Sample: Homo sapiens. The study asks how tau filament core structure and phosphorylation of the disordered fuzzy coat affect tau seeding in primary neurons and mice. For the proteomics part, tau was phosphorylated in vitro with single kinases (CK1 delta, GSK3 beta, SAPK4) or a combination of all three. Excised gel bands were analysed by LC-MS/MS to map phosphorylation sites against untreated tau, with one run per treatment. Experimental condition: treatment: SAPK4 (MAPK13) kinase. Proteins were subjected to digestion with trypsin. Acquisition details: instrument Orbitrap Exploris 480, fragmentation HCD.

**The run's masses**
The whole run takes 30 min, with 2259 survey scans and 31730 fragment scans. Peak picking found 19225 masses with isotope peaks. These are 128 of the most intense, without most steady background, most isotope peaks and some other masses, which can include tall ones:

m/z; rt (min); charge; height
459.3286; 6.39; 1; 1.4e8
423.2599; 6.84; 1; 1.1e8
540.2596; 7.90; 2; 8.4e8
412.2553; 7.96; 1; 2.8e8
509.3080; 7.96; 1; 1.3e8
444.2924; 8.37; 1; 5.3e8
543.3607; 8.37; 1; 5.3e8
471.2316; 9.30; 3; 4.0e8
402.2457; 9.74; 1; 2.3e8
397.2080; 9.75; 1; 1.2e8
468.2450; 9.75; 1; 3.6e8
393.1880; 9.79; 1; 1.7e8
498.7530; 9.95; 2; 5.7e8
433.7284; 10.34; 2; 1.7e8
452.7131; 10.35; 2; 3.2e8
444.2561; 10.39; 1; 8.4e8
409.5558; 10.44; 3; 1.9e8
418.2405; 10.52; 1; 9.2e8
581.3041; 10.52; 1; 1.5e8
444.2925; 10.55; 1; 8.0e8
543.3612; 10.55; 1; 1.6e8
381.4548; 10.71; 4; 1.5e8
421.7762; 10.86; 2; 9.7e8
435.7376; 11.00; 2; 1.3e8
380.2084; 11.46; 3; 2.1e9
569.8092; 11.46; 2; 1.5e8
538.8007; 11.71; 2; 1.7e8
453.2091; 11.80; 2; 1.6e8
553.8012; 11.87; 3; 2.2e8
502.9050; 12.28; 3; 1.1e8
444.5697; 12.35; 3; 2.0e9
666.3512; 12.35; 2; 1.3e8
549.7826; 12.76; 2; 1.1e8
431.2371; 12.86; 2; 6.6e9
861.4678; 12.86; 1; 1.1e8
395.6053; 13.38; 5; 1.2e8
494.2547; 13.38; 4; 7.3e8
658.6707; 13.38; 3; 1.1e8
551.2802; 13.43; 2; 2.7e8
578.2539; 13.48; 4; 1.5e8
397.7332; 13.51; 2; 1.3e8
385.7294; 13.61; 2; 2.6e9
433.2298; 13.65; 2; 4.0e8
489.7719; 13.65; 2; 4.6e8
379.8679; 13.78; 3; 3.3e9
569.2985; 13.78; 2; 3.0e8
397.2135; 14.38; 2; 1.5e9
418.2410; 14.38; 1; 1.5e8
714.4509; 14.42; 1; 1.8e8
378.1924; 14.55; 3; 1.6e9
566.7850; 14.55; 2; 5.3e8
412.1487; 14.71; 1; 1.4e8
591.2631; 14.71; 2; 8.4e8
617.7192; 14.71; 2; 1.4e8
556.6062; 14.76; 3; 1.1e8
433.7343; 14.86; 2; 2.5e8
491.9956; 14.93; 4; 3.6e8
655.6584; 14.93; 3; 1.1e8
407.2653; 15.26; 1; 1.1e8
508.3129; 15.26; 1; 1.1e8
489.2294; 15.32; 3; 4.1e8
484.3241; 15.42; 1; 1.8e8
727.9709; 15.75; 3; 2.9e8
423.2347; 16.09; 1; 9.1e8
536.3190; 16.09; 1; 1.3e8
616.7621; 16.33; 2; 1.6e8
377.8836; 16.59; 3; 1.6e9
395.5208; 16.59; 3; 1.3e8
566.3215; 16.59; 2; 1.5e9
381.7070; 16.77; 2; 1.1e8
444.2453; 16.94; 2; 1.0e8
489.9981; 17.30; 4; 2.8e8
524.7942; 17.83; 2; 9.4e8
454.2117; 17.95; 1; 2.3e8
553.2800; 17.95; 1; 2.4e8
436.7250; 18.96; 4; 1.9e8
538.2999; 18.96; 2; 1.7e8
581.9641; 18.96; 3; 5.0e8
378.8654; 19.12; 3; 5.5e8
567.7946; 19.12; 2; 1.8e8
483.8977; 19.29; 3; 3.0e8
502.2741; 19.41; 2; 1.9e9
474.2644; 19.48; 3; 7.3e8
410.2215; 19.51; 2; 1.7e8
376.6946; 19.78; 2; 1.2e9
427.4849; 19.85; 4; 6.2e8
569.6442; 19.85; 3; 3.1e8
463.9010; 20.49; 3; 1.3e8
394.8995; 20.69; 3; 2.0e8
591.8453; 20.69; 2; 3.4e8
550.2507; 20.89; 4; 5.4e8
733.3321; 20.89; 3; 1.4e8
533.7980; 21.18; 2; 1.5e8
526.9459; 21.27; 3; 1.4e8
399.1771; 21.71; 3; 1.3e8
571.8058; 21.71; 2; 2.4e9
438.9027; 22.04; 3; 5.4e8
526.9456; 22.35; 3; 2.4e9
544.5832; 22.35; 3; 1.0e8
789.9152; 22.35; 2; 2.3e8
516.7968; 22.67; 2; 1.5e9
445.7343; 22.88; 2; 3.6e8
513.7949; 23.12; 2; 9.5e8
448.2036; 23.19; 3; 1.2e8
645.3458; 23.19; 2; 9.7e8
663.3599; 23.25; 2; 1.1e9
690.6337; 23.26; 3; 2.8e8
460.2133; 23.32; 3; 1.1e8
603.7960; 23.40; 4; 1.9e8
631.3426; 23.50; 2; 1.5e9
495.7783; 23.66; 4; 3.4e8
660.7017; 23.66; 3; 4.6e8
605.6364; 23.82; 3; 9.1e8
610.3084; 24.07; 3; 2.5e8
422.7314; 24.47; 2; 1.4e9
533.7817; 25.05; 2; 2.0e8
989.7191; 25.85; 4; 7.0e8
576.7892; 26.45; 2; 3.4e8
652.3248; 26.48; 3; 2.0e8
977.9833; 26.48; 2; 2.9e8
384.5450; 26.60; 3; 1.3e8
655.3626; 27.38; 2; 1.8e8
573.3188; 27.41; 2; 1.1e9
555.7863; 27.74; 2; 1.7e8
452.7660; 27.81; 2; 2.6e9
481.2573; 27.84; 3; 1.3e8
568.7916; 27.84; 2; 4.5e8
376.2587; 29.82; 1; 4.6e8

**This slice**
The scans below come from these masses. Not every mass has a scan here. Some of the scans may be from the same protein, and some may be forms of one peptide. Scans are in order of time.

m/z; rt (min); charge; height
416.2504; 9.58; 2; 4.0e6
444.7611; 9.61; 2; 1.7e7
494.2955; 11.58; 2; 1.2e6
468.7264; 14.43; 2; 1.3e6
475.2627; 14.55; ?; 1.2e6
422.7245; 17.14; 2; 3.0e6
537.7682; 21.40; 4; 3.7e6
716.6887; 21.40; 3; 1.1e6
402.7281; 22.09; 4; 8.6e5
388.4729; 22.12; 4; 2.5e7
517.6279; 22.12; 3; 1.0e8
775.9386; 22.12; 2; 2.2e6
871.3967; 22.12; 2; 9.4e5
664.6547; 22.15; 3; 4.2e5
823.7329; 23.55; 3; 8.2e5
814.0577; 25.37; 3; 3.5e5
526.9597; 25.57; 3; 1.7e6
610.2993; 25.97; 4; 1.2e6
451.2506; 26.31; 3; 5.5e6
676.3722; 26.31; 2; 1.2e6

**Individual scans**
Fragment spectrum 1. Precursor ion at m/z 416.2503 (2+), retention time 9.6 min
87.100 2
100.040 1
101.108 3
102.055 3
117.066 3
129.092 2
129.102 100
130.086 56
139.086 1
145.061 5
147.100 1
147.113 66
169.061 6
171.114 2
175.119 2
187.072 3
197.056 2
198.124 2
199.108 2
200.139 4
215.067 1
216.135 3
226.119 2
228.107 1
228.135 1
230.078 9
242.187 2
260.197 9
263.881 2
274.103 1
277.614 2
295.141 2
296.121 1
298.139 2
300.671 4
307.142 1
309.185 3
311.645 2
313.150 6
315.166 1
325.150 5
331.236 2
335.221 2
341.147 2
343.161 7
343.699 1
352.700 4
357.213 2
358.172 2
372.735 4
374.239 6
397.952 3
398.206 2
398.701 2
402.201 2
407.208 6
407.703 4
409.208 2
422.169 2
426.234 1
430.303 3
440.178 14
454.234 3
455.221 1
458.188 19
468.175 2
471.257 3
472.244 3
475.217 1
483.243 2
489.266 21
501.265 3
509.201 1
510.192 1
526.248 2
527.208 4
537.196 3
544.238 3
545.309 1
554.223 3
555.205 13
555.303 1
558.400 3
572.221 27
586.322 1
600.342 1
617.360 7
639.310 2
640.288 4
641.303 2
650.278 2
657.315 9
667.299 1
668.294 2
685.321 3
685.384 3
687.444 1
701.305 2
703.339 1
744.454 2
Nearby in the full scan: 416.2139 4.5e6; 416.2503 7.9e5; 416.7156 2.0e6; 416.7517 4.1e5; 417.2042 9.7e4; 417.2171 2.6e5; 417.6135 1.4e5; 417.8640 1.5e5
Suggested sequence: SGEKVAIK [0.99]
Protein: Mitogen-activated protein kinase 13 (MAPK13, O15264)
Fragment annotation:
101.108 imm. K
102.055 imm. E
117.066 a2
129.102 y1-H2O
130.086 y1-NH3
145.061 b2
147.113 y1
242.187 y2-H2O
260.197 y2
274.103 b3
315.166 int GEK
331.236 y3
335.221 y6-H2O++
357.213 int EKV
372.735 y7++
402.201 b4
430.303 y4
501.265 b5
558.400 y5
685.384 b7
687.444 y6
744.454 y7

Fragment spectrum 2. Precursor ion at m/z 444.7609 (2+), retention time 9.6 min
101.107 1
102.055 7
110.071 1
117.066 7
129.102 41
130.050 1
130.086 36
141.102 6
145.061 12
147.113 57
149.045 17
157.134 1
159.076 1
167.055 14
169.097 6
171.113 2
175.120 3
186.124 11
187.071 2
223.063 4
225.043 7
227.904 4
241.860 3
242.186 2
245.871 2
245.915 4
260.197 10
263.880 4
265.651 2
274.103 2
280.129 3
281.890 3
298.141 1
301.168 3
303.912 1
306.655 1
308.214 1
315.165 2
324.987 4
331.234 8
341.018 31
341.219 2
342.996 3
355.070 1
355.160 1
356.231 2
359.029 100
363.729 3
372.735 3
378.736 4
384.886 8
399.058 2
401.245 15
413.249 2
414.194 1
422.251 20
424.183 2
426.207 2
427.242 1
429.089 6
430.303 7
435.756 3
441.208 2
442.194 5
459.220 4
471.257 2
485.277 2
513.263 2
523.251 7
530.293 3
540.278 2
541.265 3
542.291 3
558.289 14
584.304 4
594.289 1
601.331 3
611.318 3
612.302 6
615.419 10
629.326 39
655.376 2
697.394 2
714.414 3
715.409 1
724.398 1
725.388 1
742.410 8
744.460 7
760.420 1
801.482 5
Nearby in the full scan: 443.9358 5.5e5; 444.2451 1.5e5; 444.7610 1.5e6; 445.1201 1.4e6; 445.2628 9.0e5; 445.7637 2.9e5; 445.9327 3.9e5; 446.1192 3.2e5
Compared with scan 1, this peptide measures about 57.02 Da heavier. Shared peaks include scan 1's b2, b3, y1, y2, y3 and y4. Moved by the same mass: that scan's b4 to 459.220, b5 to 558.289, b7 to 742.410, y5 to 615.419, y6 to 744.460.
Suggested sequence: SGEK(cam)VAIK [0.90]
Protein: Mitogen-activated protein kinase 13 (MAPK13, O15264)
Fragment annotation:
101.107 imm. K
102.055 imm. E
117.066 a2
129.102 y1-H2O
130.086 y1-NH3
145.061 b2
147.113 y1
159.076 int GE-CO
171.113 int VA
187.071 int GE
242.186 y2-H2O
260.197 y2
274.103 b3
306.655 b6-NH3++
308.214 y5++
315.165 b6++
331.234 y3
356.231 int K(cam)VA
363.729 y6-H2O++
372.735 y6++
401.245 y7++
430.303 y4
435.756 p-H2O++
441.208 b4-H2O
442.194 b4-NH3
459.220 b4
471.257 int GEK(cam)V
530.293 a5
540.278 b5-H2O
541.265 b5-NH3
558.289 b5
601.331 a6
611.318 b6-H2O
612.302 b6-NH3
615.419 y5
629.326 b6
714.414 a7
724.398 b7-H2O
725.388 b7-NH3
742.410 b7
744.460 y6
801.482 y7

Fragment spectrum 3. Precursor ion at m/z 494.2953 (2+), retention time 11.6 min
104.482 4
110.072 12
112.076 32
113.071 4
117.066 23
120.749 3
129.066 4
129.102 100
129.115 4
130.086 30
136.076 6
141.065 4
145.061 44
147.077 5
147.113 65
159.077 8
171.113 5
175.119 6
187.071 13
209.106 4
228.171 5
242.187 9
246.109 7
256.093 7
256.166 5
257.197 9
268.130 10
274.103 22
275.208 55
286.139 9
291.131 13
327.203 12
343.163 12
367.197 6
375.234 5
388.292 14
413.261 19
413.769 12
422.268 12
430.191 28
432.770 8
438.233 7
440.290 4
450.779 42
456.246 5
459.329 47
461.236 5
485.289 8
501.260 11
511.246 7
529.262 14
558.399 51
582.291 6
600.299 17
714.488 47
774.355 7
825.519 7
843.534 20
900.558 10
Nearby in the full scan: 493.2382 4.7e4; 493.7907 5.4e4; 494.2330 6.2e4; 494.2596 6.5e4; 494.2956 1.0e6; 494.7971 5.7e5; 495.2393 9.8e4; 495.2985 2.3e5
Against scan 2, this peptide measures about 99.07 Da heavier. The peaks in common include scan 2's b2, b3 and y1. Moved by the same mass, divided by the ion's charge: that scan's y5 to 714.488 (y6 here), y6 to 843.534 (y7 here), y6++ to 422.268 (y7++ here), y7 to 900.558 (y8 here), y7++ to 450.779 (y8++ here).
Suggested sequence: SGEK(fo)VAIKK [0.90]
Protein: Mitogen-activated protein kinase 13 (MAPK13, O15264)
Fragment annotation:
117.066 a2
129.102 y1-H2O
130.086 y1-NH3
145.061 b2
147.113 y1
159.077 int GE-CO
171.113 int VA
187.071 int GE
228.171 int K(fo)V-CO
242.187 int IK
246.109 a3
256.093 b3-H2O
256.166 int K(fo)V
257.197 y2-H2O
268.130 int EK(fo)-H2O
274.103 b3
275.208 y2
286.139 int EK(fo)
327.203 int K(fo)VA
343.163 int GEK(fo)
388.292 y3
413.261 y7-H2O++
422.268 y7++
430.191 b4
440.290 int K(fo)VAI
450.779 y8++
456.246 int EK(fo)VA
459.329 y4
485.289 p-H2O++
511.246 b5-H2O
529.262 b5
558.399 y5
582.291 b6-H2O
600.299 b6
714.488 y6
825.519 y7-H2O
843.534 y7
900.558 y8

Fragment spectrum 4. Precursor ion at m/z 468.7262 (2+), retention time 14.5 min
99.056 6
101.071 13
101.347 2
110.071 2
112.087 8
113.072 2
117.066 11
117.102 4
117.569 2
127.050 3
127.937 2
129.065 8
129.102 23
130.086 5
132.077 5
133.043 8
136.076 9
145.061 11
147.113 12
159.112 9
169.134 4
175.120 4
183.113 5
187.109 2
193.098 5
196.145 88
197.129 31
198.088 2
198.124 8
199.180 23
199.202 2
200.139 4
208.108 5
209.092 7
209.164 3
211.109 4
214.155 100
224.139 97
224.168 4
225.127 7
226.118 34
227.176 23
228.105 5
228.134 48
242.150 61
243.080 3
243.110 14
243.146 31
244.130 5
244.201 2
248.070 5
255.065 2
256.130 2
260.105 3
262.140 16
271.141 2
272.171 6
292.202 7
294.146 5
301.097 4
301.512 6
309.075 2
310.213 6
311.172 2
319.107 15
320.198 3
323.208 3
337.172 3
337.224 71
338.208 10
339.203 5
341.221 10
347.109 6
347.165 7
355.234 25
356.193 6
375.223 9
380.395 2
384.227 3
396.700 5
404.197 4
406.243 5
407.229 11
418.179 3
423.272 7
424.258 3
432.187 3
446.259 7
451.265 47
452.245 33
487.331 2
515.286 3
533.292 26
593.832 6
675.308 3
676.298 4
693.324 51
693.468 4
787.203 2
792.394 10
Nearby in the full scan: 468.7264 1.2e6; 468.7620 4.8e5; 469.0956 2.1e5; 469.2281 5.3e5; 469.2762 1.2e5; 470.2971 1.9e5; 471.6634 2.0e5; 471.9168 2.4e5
Suggested sequence: GSVC(cam)SAIDK [0.99]
Protein: Mitogen-activated protein kinase 13 (MAPK13, O15264)
Fragment annotation:
117.066 a2
127.050 b2-H2O
129.102 y1-H2O
130.086 y1-NH3
133.043 imm. C(cam)
145.061 b2
147.113 y1
226.118 b3-H2O
244.130 b3
262.140 y2
347.165 y6++
375.223 y3
396.700 y7++
446.259 y4
515.286 y5-H2O
533.292 y5
675.308 b7
676.298 y6-NH3
693.324 y6
792.394 y7

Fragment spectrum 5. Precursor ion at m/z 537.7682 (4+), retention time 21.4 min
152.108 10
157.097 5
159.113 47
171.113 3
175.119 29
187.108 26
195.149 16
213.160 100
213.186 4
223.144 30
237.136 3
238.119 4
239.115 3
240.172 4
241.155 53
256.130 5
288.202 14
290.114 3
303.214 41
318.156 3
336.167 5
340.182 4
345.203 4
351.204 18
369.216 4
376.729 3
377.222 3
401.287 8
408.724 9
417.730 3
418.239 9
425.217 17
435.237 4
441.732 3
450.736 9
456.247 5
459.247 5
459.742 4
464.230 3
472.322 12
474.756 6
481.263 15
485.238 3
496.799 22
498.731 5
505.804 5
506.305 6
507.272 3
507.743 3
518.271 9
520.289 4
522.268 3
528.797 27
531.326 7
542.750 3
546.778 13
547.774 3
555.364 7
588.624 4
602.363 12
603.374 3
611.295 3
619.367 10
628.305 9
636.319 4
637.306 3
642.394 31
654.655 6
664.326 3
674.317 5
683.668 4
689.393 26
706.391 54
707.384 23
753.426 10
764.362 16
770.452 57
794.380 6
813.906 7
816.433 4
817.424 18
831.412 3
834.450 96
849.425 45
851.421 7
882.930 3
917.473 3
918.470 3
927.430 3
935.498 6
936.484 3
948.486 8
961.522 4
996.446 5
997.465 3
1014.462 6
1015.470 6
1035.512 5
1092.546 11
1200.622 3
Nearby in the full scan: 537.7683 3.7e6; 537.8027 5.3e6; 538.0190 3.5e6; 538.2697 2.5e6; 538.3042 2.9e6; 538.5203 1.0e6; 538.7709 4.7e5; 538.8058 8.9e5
Suggested sequence: VSPTHVGSGAYGSVC(cam)SAIDKR [0.99]
Protein: Mitogen-activated protein kinase 13 (MAPK13, O15264)
Fragment annotation:
152.108 y2++
159.113 a2
175.119 y1
187.108 b2
303.214 y2
318.156 int PTH-H2O
336.167 int PTH
345.203 y6++
418.239 y3
425.217 y7++
435.237 int PTHV
474.756 y8++
518.271 y9++
522.268 b5
531.326 y4
546.778 y10++
588.624 y17+++
602.363 y5
628.305 y11++
654.655 y19+++
683.668 y20+++
689.393 y6
764.362 y15++
813.906 y16++
831.412 y7-H2O
849.425 y7
948.486 y8
1035.512 y9
1092.546 y10

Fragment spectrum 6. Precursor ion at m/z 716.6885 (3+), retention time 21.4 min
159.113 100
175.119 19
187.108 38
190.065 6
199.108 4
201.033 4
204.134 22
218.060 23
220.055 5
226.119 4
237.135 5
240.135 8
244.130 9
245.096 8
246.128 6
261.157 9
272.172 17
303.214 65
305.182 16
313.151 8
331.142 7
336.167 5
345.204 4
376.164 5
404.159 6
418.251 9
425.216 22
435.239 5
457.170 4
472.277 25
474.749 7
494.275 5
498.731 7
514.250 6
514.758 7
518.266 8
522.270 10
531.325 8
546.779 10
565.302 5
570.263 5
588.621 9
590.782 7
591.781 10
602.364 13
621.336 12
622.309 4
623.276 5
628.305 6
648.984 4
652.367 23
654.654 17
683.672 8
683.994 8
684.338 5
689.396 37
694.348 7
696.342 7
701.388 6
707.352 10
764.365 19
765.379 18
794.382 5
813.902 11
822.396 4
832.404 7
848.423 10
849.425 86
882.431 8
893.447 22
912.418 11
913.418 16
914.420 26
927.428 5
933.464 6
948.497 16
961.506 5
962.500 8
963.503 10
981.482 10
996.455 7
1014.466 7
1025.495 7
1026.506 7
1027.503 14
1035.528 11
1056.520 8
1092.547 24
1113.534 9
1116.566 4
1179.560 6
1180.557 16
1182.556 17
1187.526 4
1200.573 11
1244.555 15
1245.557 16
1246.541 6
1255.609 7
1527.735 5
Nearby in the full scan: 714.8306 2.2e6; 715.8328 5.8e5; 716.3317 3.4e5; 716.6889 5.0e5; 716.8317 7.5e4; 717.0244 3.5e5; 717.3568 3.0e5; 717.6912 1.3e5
The same neutral mass as scan 5, at another charge and at about the same time. The peaks in common include that scan's y9, y9++, y10, y10++, y11++, y15++, y16++ and y19+++.
Suggested sequence: VSPTHVGSGAYGSVC(cam)SAIDKR [0.99]
Protein: Mitogen-activated protein kinase 13 (MAPK13, O15264)
Fragment annotation:
159.113 a2
175.119 y1
187.108 b2
199.108 int PT
237.135 int HV
244.130 int DK
303.214 y2
336.167 int PTH
345.204 y6++
404.159 int GSVC(cam)
425.216 y7++
435.239 int PTHV
474.749 y8++
494.275 a5
518.266 y9++
522.270 b5
531.325 y4
546.779 y10++
591.781 b13-H2O++
602.364 y5
621.336 b6
622.309 y18+++
628.305 y11++
654.654 y19+++
689.396 y6
764.365 y15++
765.379 b8
813.902 y16++
832.404 y7-NH3
849.425 y7
882.431 y17++
893.447 b10
914.420 b19-H2O++
948.497 y8
981.482 y19++
1035.528 y9
1056.520 b11
1092.547 y10
1113.534 b12
1182.556 b13-H2O
1200.573 b13
1255.609 y11
1527.735 y15

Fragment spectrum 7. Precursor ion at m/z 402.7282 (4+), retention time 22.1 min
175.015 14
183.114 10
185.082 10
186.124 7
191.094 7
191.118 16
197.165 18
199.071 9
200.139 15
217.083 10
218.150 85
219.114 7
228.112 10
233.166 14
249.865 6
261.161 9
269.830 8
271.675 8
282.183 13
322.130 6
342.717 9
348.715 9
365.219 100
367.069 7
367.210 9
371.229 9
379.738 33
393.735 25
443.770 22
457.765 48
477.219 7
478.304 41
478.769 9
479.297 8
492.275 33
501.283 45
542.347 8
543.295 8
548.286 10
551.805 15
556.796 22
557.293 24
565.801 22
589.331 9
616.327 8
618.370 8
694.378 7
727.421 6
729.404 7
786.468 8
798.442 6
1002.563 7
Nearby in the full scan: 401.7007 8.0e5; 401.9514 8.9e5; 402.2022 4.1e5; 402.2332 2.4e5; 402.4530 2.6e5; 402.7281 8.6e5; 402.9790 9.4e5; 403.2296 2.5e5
Suggested sequence: K(cam)LSRPFQSEIFAK [0.55]; else (cam)-KLSRPFQSEIFAK [0.30]
Protein: Mitogen-activated protein kinase 13 (MAPK13, O15264)
Fragment annotation, taking the likeliest candidate:
183.114 y3++
191.118 int FA-CO
199.071 int SE-H2O
200.139 y2-H2O
217.083 int SE
218.150 y2
219.114 int FA
233.166 int IF-CO
261.161 int IF
271.675 b4++
282.183 b2-NH3
365.219 y3
393.735 b6++
457.765 b7++
478.304 y4
492.275 b8-H2O++
501.283 b8++
542.347 b4
556.796 b9-H2O++
557.293 b9-NH3++
565.801 b9++
589.331 y5-H2O
694.378 y6
786.468 b6

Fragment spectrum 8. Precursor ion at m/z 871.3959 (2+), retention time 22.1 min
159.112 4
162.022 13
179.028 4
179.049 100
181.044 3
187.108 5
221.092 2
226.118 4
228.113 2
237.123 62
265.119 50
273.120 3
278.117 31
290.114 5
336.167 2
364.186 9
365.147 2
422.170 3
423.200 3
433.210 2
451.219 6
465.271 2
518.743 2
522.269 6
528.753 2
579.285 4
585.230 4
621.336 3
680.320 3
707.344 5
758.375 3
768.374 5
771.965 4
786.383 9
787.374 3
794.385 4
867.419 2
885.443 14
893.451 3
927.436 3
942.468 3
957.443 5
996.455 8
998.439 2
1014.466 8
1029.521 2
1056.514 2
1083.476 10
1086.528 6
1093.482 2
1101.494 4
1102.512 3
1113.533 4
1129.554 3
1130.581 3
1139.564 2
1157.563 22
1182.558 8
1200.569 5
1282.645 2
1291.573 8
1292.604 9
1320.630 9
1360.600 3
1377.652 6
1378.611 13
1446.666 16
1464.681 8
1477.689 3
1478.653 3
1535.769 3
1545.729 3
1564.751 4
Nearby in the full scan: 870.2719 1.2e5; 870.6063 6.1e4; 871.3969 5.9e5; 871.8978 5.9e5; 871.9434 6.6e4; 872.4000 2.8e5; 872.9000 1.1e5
Suggested sequence: TYVSPTHVGSGAYGSVC(cam) [0.99]
Protein: Mitogen-activated protein kinase 13 (MAPK13, O15264)
Fragment annotation:
159.112 int VS-CO
179.049 y1
187.108 int VS
221.092 int YG
237.123 a2
265.119 b2
273.120 int GSGA
278.117 y2
336.167 int PTH
364.186 b3
365.147 y3
422.170 y4
423.200 int SPTH
433.210 b4-H2O
451.219 b4
579.285 b12++
585.230 y5
680.320 b14-H2O++
768.374 b7-H2O
786.383 b7
885.443 b8
942.468 b9
1086.528 b11
1093.482 y11
1139.564 b12-H2O
1157.563 b12
1291.573 y13
1320.630 b13
1360.600 y14-H2O
1377.652 b14
1378.611 y14
1446.666 b15-H2O
1464.681 b15
1477.689 y15
1545.729 b16-H2O

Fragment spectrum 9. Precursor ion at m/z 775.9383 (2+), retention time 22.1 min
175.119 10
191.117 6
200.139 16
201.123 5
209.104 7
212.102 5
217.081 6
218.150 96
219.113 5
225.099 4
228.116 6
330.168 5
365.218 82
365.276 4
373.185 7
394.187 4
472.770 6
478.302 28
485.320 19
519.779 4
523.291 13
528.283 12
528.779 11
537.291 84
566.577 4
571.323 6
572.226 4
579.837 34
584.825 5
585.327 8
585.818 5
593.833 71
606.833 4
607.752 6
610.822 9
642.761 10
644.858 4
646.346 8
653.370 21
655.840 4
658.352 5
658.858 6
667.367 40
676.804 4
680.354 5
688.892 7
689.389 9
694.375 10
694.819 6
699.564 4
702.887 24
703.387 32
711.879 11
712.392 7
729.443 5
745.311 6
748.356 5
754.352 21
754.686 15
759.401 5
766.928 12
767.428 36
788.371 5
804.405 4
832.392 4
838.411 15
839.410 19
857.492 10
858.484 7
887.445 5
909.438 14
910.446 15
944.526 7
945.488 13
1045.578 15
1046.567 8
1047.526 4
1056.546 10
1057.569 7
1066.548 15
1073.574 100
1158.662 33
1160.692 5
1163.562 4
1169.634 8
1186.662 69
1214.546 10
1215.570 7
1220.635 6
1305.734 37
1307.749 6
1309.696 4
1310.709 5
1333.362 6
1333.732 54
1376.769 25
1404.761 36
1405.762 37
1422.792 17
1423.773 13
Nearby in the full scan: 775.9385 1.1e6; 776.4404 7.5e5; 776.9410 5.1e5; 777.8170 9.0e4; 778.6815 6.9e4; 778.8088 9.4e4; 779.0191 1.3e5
Suggested sequence: KLSRPFQSEIFAK [0.99]
Protein: Mitogen-activated protein kinase 13 (MAPK13, O15264)
Fragment annotation:
191.117 int FA-CO
200.139 y2-H2O
201.123 y2-NH3
217.081 int SE
218.150 y2
219.113 int FA
330.168 int SEI
365.218 y3
373.185 int PFQ
472.770 b8++
478.302 y4
485.320 b4
528.283 b9-H2O++
528.779 b9-NH3++
537.291 b9++
584.825 b10-H2O++
585.327 b10-NH3++
593.833 b10++
646.346 y11-H2O++
658.858 b11-NH3++
667.367 b11++
694.375 y6
702.887 b12++
703.387 y12-NH3++
729.443 b6
766.928 p-H2O++
767.428 p-NH3++
857.492 b7
944.526 b8
1045.578 a9
1056.546 b9-NH3
1066.548 y9
1073.574 b9
1158.662 a10
1169.634 b10-NH3
1186.662 b10
1305.734 a11
1309.696 y11
1310.709 y11 isotope
1333.732 b11
1376.769 a12
1404.761 b12
1405.762 y12-NH3
1422.792 y12

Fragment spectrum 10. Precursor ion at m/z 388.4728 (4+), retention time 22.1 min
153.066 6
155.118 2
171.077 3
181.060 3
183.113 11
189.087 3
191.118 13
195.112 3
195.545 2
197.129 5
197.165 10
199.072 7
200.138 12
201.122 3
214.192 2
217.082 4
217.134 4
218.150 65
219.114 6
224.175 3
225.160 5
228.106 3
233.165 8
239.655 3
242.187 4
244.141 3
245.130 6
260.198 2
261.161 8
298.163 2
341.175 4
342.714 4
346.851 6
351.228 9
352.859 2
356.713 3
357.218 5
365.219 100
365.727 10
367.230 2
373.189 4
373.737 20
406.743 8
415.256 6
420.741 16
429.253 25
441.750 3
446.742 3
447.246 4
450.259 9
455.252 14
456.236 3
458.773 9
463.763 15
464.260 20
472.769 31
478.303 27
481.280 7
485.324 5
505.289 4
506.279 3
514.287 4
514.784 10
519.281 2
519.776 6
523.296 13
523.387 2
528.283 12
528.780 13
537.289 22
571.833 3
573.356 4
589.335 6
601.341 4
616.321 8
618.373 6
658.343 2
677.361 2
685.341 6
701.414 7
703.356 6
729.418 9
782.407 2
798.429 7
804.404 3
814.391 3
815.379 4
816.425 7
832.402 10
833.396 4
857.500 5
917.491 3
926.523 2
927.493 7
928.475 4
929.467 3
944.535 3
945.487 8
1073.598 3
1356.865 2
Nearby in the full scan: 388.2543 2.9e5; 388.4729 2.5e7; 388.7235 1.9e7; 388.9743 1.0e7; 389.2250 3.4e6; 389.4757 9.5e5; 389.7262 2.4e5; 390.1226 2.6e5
Same neutral mass as scan 9, at another charge and at about the same time. Shared peaks include scan 9's b4, b7, b8, b8++, b9++, y2, y3 and y4.
Suggested sequence: KLSRPFQSEIFAK [0.99]
Protein: Mitogen-activated protein kinase 13 (MAPK13, O15264)
Fragment annotation:
183.113 y3++
189.087 int SE-CO
191.118 int FA-CO
199.072 int SE-H2O
200.138 y2-H2O
201.122 y2-NH3
214.192 a2
217.082 int SE
217.134 int PF-CO
218.150 y2
219.114 int FA
224.175 b2-H2O
225.160 b2-NH3
233.165 int IF-CO
239.655 y4++
242.187 b2
244.141 int SR
245.130 int PF
261.161 int IF
356.713 b6-NH3++
365.219 y3
373.189 int PFQ
420.741 b7-NH3++
429.253 b7++
463.763 b8-H2O++
464.260 b8-NH3++
472.769 b8++
478.303 y4
485.324 b4
528.283 b9-H2O++
528.780 b9-NH3++
537.289 b9++
589.335 y5-H2O
857.500 b7
926.523 b8-H2O
944.535 b8

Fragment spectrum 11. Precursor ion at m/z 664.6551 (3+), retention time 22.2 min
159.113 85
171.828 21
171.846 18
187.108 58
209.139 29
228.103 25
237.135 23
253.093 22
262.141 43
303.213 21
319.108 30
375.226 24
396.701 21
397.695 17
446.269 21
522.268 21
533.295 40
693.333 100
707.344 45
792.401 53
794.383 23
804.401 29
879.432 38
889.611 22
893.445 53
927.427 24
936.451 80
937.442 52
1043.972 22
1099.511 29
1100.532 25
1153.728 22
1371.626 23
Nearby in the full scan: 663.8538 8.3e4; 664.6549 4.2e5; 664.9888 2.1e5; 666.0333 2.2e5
Compared with scan 6, this peptide measures about 156.10 Da lighter. The peaks in common include scan 6's b2, b5 and b10. Moved by the same mass: that scan's y4 to 375.226 (y3 here), y5 to 446.269 (y4 here), y6 to 533.295 (y5 here), y7 to 693.333 (y6 here), y8 to 792.401 (y7 here).
Suggested sequence: VSPTHVGSGAYGSVC(cam)SAIDK [0.99]
Protein: Mitogen-activated protein kinase 13 (MAPK13, O15264)
Fragment annotation:
159.113 a2
187.108 b2
209.139 int HV-CO
237.135 int HV
262.141 y2
319.108 int C(cam)SA
375.226 y3
396.701 y7++
446.269 y4
522.268 b5
533.295 y5
693.333 y6
792.401 y7
804.401 b9-H2O
879.432 y8
893.445 b10
936.451 y9
1099.511 y10
1371.626 y14

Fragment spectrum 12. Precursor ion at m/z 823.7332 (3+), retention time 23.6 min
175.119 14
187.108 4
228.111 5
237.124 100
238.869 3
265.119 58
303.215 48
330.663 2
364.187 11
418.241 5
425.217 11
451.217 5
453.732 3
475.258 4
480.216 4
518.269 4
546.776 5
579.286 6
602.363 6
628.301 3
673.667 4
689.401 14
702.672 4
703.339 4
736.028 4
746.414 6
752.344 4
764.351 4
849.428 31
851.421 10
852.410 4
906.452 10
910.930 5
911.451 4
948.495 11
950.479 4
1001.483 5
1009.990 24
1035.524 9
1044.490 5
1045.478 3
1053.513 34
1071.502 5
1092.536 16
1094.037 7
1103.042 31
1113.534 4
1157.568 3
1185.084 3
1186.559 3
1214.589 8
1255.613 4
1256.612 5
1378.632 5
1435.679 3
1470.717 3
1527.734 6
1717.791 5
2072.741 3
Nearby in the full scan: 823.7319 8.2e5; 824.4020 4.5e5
Relative to scan 5, this peptide measures about 321.13 Da heavier. Recurring here: that scan's y7++, y8, y9, y9++, y10, y10++, y11++ and y15++.
Suggested sequence: TYVSPTH(cam)VGSGAYGSVC(cam)SAIDKR [0.70]
Protein: Mitogen-activated protein kinase 13 (MAPK13, O15264), if the peptide is right
Fragment annotation:
175.119 y1
187.108 int VS
237.124 a2
265.119 b2
303.215 y2
364.187 b3
418.241 y3
425.217 y7++
451.217 b4
518.269 y9++
546.776 y10++
602.363 y5
628.301 y11++
689.401 y6
702.672 y20+++
752.344 b15-H2O++
764.351 y15++
849.428 y7
910.930 y17++
948.495 y8
1001.483 y19-NH3++
1009.990 y19++
1035.524 y9
1044.490 y20-H2O++
1053.513 y20++
1092.536 y10
1094.037 y21-H2O++
1103.042 y21++
1214.589 b12
1255.613 y11
1256.612 y11 isotope
1470.717 y14
1527.734 y15

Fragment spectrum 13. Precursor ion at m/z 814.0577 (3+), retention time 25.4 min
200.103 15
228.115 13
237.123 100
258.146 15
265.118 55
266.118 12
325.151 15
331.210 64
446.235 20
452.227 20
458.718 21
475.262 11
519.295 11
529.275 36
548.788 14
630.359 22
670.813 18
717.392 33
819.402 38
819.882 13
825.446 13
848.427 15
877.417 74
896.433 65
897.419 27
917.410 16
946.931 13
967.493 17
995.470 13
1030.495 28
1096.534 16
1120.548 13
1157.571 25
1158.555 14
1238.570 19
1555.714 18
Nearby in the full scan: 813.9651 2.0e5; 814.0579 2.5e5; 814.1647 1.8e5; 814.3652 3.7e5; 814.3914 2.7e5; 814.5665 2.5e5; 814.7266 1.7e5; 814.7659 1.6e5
Against scan 8, the neutral mass is about 698.37 Da heavier. Shared peaks include scan 8's b2 and b12. Shifted by that mass: scan 8's y1 to 877.417 (y7 here), y4 to 1120.548 (y10 here).
Suggested sequence: TYVSPTHVGSGAYGSVC(cam)SAIDK(fo)R [0.90]
Protein: Mitogen-activated protein kinase 13 (MAPK13, O15264)
Fragment annotation:
237.123 a2
265.118 b2
331.210 y2
446.235 y3
630.359 y5
717.392 y6
877.417 y7
896.433 y17++
995.470 y19++
1030.495 y20-NH3++
1120.548 y10
1157.571 b12
1555.714 y15

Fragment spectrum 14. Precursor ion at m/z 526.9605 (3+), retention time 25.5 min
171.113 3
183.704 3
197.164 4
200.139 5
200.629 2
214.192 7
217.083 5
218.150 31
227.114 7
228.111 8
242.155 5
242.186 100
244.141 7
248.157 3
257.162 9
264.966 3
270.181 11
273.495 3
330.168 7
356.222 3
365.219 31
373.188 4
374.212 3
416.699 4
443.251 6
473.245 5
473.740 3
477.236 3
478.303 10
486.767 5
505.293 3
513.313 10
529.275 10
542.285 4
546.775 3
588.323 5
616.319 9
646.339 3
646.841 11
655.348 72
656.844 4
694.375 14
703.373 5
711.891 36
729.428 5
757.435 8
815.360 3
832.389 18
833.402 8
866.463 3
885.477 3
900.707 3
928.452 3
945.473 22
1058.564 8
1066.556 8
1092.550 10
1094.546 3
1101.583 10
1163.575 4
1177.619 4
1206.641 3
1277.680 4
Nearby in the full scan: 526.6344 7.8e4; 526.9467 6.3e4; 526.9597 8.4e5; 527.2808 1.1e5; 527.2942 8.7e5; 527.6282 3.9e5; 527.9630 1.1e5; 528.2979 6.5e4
Compared with scan 10, the neutral mass is about 28.00 Da heavier. Shared peaks include that scan's y2, y3 and y4. Moved by the same mass, divided by the ion's charge: scan 10's b2 to 270.181, b4 to 513.313, b7++ to 443.251, b8++ to 486.767.
Suggested sequence: K(fo)LSRPFQSEIFAK [0.80]; else (fo)-KLSRPFQSEIFAK [0.10]
Protein: Mitogen-activated protein kinase 13 (MAPK13, O15264)
Fragment annotation, taking the likeliest candidate:
200.139 y2-H2O
217.083 int SE
218.150 y2
242.186 a2
244.141 int SR
248.157 b4-H2O++
257.162 b4++
270.181 b2
330.168 int SEI
365.219 y3
373.188 int PFQ
443.251 b7++
477.236 int SEIF
478.303 y4
486.767 b8++
513.313 b4
542.285 b9-H2O++
646.339 y11-H2O++
646.841 y11-NH3++
655.348 y11++
694.375 y6
703.373 y12-NH3++
711.891 y12++
757.435 b6
1066.556 y9

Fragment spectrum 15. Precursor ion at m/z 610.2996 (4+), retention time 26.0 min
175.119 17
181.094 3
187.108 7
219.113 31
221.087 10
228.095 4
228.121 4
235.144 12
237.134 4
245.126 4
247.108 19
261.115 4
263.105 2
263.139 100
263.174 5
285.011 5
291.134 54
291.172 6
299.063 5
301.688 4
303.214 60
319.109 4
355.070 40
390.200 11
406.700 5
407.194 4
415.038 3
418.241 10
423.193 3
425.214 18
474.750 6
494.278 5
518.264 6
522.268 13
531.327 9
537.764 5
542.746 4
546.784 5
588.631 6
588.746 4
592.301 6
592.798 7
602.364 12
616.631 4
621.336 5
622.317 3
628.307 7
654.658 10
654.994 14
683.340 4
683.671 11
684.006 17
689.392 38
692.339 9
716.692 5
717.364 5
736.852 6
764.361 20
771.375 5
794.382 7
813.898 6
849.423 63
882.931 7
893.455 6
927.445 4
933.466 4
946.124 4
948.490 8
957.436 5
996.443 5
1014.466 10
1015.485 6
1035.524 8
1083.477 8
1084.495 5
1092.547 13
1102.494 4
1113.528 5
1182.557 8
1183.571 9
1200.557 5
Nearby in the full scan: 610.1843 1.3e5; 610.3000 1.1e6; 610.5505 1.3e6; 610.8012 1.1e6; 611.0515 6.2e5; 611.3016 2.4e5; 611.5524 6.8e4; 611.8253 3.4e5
Against scan 5, this peptide measures about 290.13 Da heavier. Shared peaks include scan 5's y10, y10++, y11++, y15++, y16++, y17+++, y19+++ and y20+++.
Suggested sequence: (+26)-TYVSPTHVGSGAYGSVC(cam)SAIDKR [0.75]
Protein: Mitogen-activated protein kinase 13 (MAPK13, O15264), if the peptide is right
Fragment annotation:
175.119 y1
187.108 int VS
237.134 int HV
263.139 a2
291.134 b2
301.688 y5++
303.214 y2
319.109 int C(cam)SA
390.200 b3
406.700 b7++
407.194 int YGSV
418.241 y3
425.214 y7++
474.750 y8++
518.264 y9++
531.327 y4
537.764 y10-H2O++
546.784 y10++
588.631 y17+++
592.301 b12++
592.798 b12++ isotope
602.364 y5
628.307 y11++
654.658 y19+++
654.994 y19+++ isotope
683.340 y13-H2O++
683.671 y20+++
684.006 y20+++ isotope
689.392 y6
692.339 y13++
716.692 y21+++
736.852 b15-H2O++
764.361 y15++
794.382 b7-H2O
813.898 y16++
849.423 y7
893.455 b8-H2O
948.490 y8
1035.524 y9
1092.547 y10
1183.571 b12

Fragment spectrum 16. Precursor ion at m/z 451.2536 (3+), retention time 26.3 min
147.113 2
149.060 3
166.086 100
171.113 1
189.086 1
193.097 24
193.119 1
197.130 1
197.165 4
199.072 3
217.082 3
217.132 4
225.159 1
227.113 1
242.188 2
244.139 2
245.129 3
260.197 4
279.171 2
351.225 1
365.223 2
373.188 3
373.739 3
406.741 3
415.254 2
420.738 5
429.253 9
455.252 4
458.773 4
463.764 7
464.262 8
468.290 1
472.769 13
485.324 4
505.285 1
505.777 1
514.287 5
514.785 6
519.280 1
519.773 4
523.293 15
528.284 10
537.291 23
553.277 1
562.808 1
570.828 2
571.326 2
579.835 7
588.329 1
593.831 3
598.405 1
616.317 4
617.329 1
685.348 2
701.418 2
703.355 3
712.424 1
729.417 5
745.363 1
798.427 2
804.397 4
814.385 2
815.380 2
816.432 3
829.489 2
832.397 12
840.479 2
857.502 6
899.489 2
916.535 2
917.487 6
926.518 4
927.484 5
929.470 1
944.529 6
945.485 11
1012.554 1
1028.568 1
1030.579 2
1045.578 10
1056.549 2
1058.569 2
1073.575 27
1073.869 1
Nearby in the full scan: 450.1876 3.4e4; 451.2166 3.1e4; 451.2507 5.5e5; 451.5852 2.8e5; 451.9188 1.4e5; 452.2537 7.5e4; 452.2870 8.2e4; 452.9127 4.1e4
Relative to scan 9, the neutral mass is about 199.12 Da lighter. Recurring here: scan 9's b4, b7, b8, b8++, b9, b9++ and b10++. Shifted by that mass: scan 9's y4 to 279.171 (y2 here).
Suggested sequence: KLSRPFQSEIF [0.90]
Protein: Mitogen-activated protein kinase 13 (MAPK13, O15264)
Fragment annotation:
166.086 y1
189.086 int SE-CO
199.072 int SE-H2O
217.082 int SE
217.132 int PF-CO
225.159 b2-NH3
242.188 b2
244.139 int SR
245.129 int PF
279.171 y2
365.223 b6++
373.188 int PFQ
420.738 b7-NH3++
429.253 b7++
463.764 b8-H2O++
464.262 b8-NH3++
468.290 b4-NH3
472.769 b8++
485.324 b4
528.284 b9-H2O++
537.291 b9++
593.831 b10++
712.424 b6-NH3
840.479 b7-NH3
857.502 b7
916.535 a8
926.518 b8-H2O
944.529 b8
1045.578 a9
1056.549 b9-NH3
1073.575 b9

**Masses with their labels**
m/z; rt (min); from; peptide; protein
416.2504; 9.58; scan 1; SGEKVAIK; MAPK13
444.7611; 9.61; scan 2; SGEK(cam)VAIK; MAPK13
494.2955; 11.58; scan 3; SGEK(fo)VAIKK; MAPK13
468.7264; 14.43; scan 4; GSVC(cam)SAIDK; MAPK13
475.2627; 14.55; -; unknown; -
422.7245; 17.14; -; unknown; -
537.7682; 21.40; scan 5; VSPTHVGSGAYGSVC(cam)SAIDKR; MAPK13
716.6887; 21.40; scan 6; VSPTHVGSGAYGSVC(cam)SAIDKR; MAPK13
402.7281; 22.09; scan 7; K(cam)LSRPFQSEIFAK (site uncertain); MAPK13
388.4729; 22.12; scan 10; KLSRPFQSEIFAK; MAPK13
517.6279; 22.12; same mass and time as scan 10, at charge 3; KLSRPFQSEIFAK; MAPK13
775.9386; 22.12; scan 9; KLSRPFQSEIFAK; MAPK13
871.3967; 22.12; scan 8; TYVSPTHVGSGAYGSVC(cam); MAPK13
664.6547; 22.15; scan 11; VSPTHVGSGAYGSVC(cam)SAIDK; MAPK13
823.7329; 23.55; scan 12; TYVSPTH(cam)VGSGAYGSVC(cam)SAIDKR (uncertain); MAPK13, if the peptide is right
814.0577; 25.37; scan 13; TYVSPTHVGSGAYGSVC(cam)SAIDK(fo)R; MAPK13
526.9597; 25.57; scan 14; K(fo)LSRPFQSEIFAK (site uncertain); MAPK13
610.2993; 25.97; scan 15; (+26)-TYVSPTHVGSGAYGSVC(cam)SAIDKR (uncertain); MAPK13, if the peptide is right
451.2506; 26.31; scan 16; KLSRPFQSEIF; MAPK13
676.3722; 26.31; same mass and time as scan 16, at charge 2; KLSRPFQSEIF; MAPK13

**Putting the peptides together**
- Scans 1, 2, 3, 4, 5, 6, 7, 8, 9, 10, 11, 13, 14 and 16: 9 peptides of Mitogen-activated protein kinase 13 (MAPK13, O15264). These scans cover residues 24-67 of its 365 residues. Scans 12 and 15 may belong here too.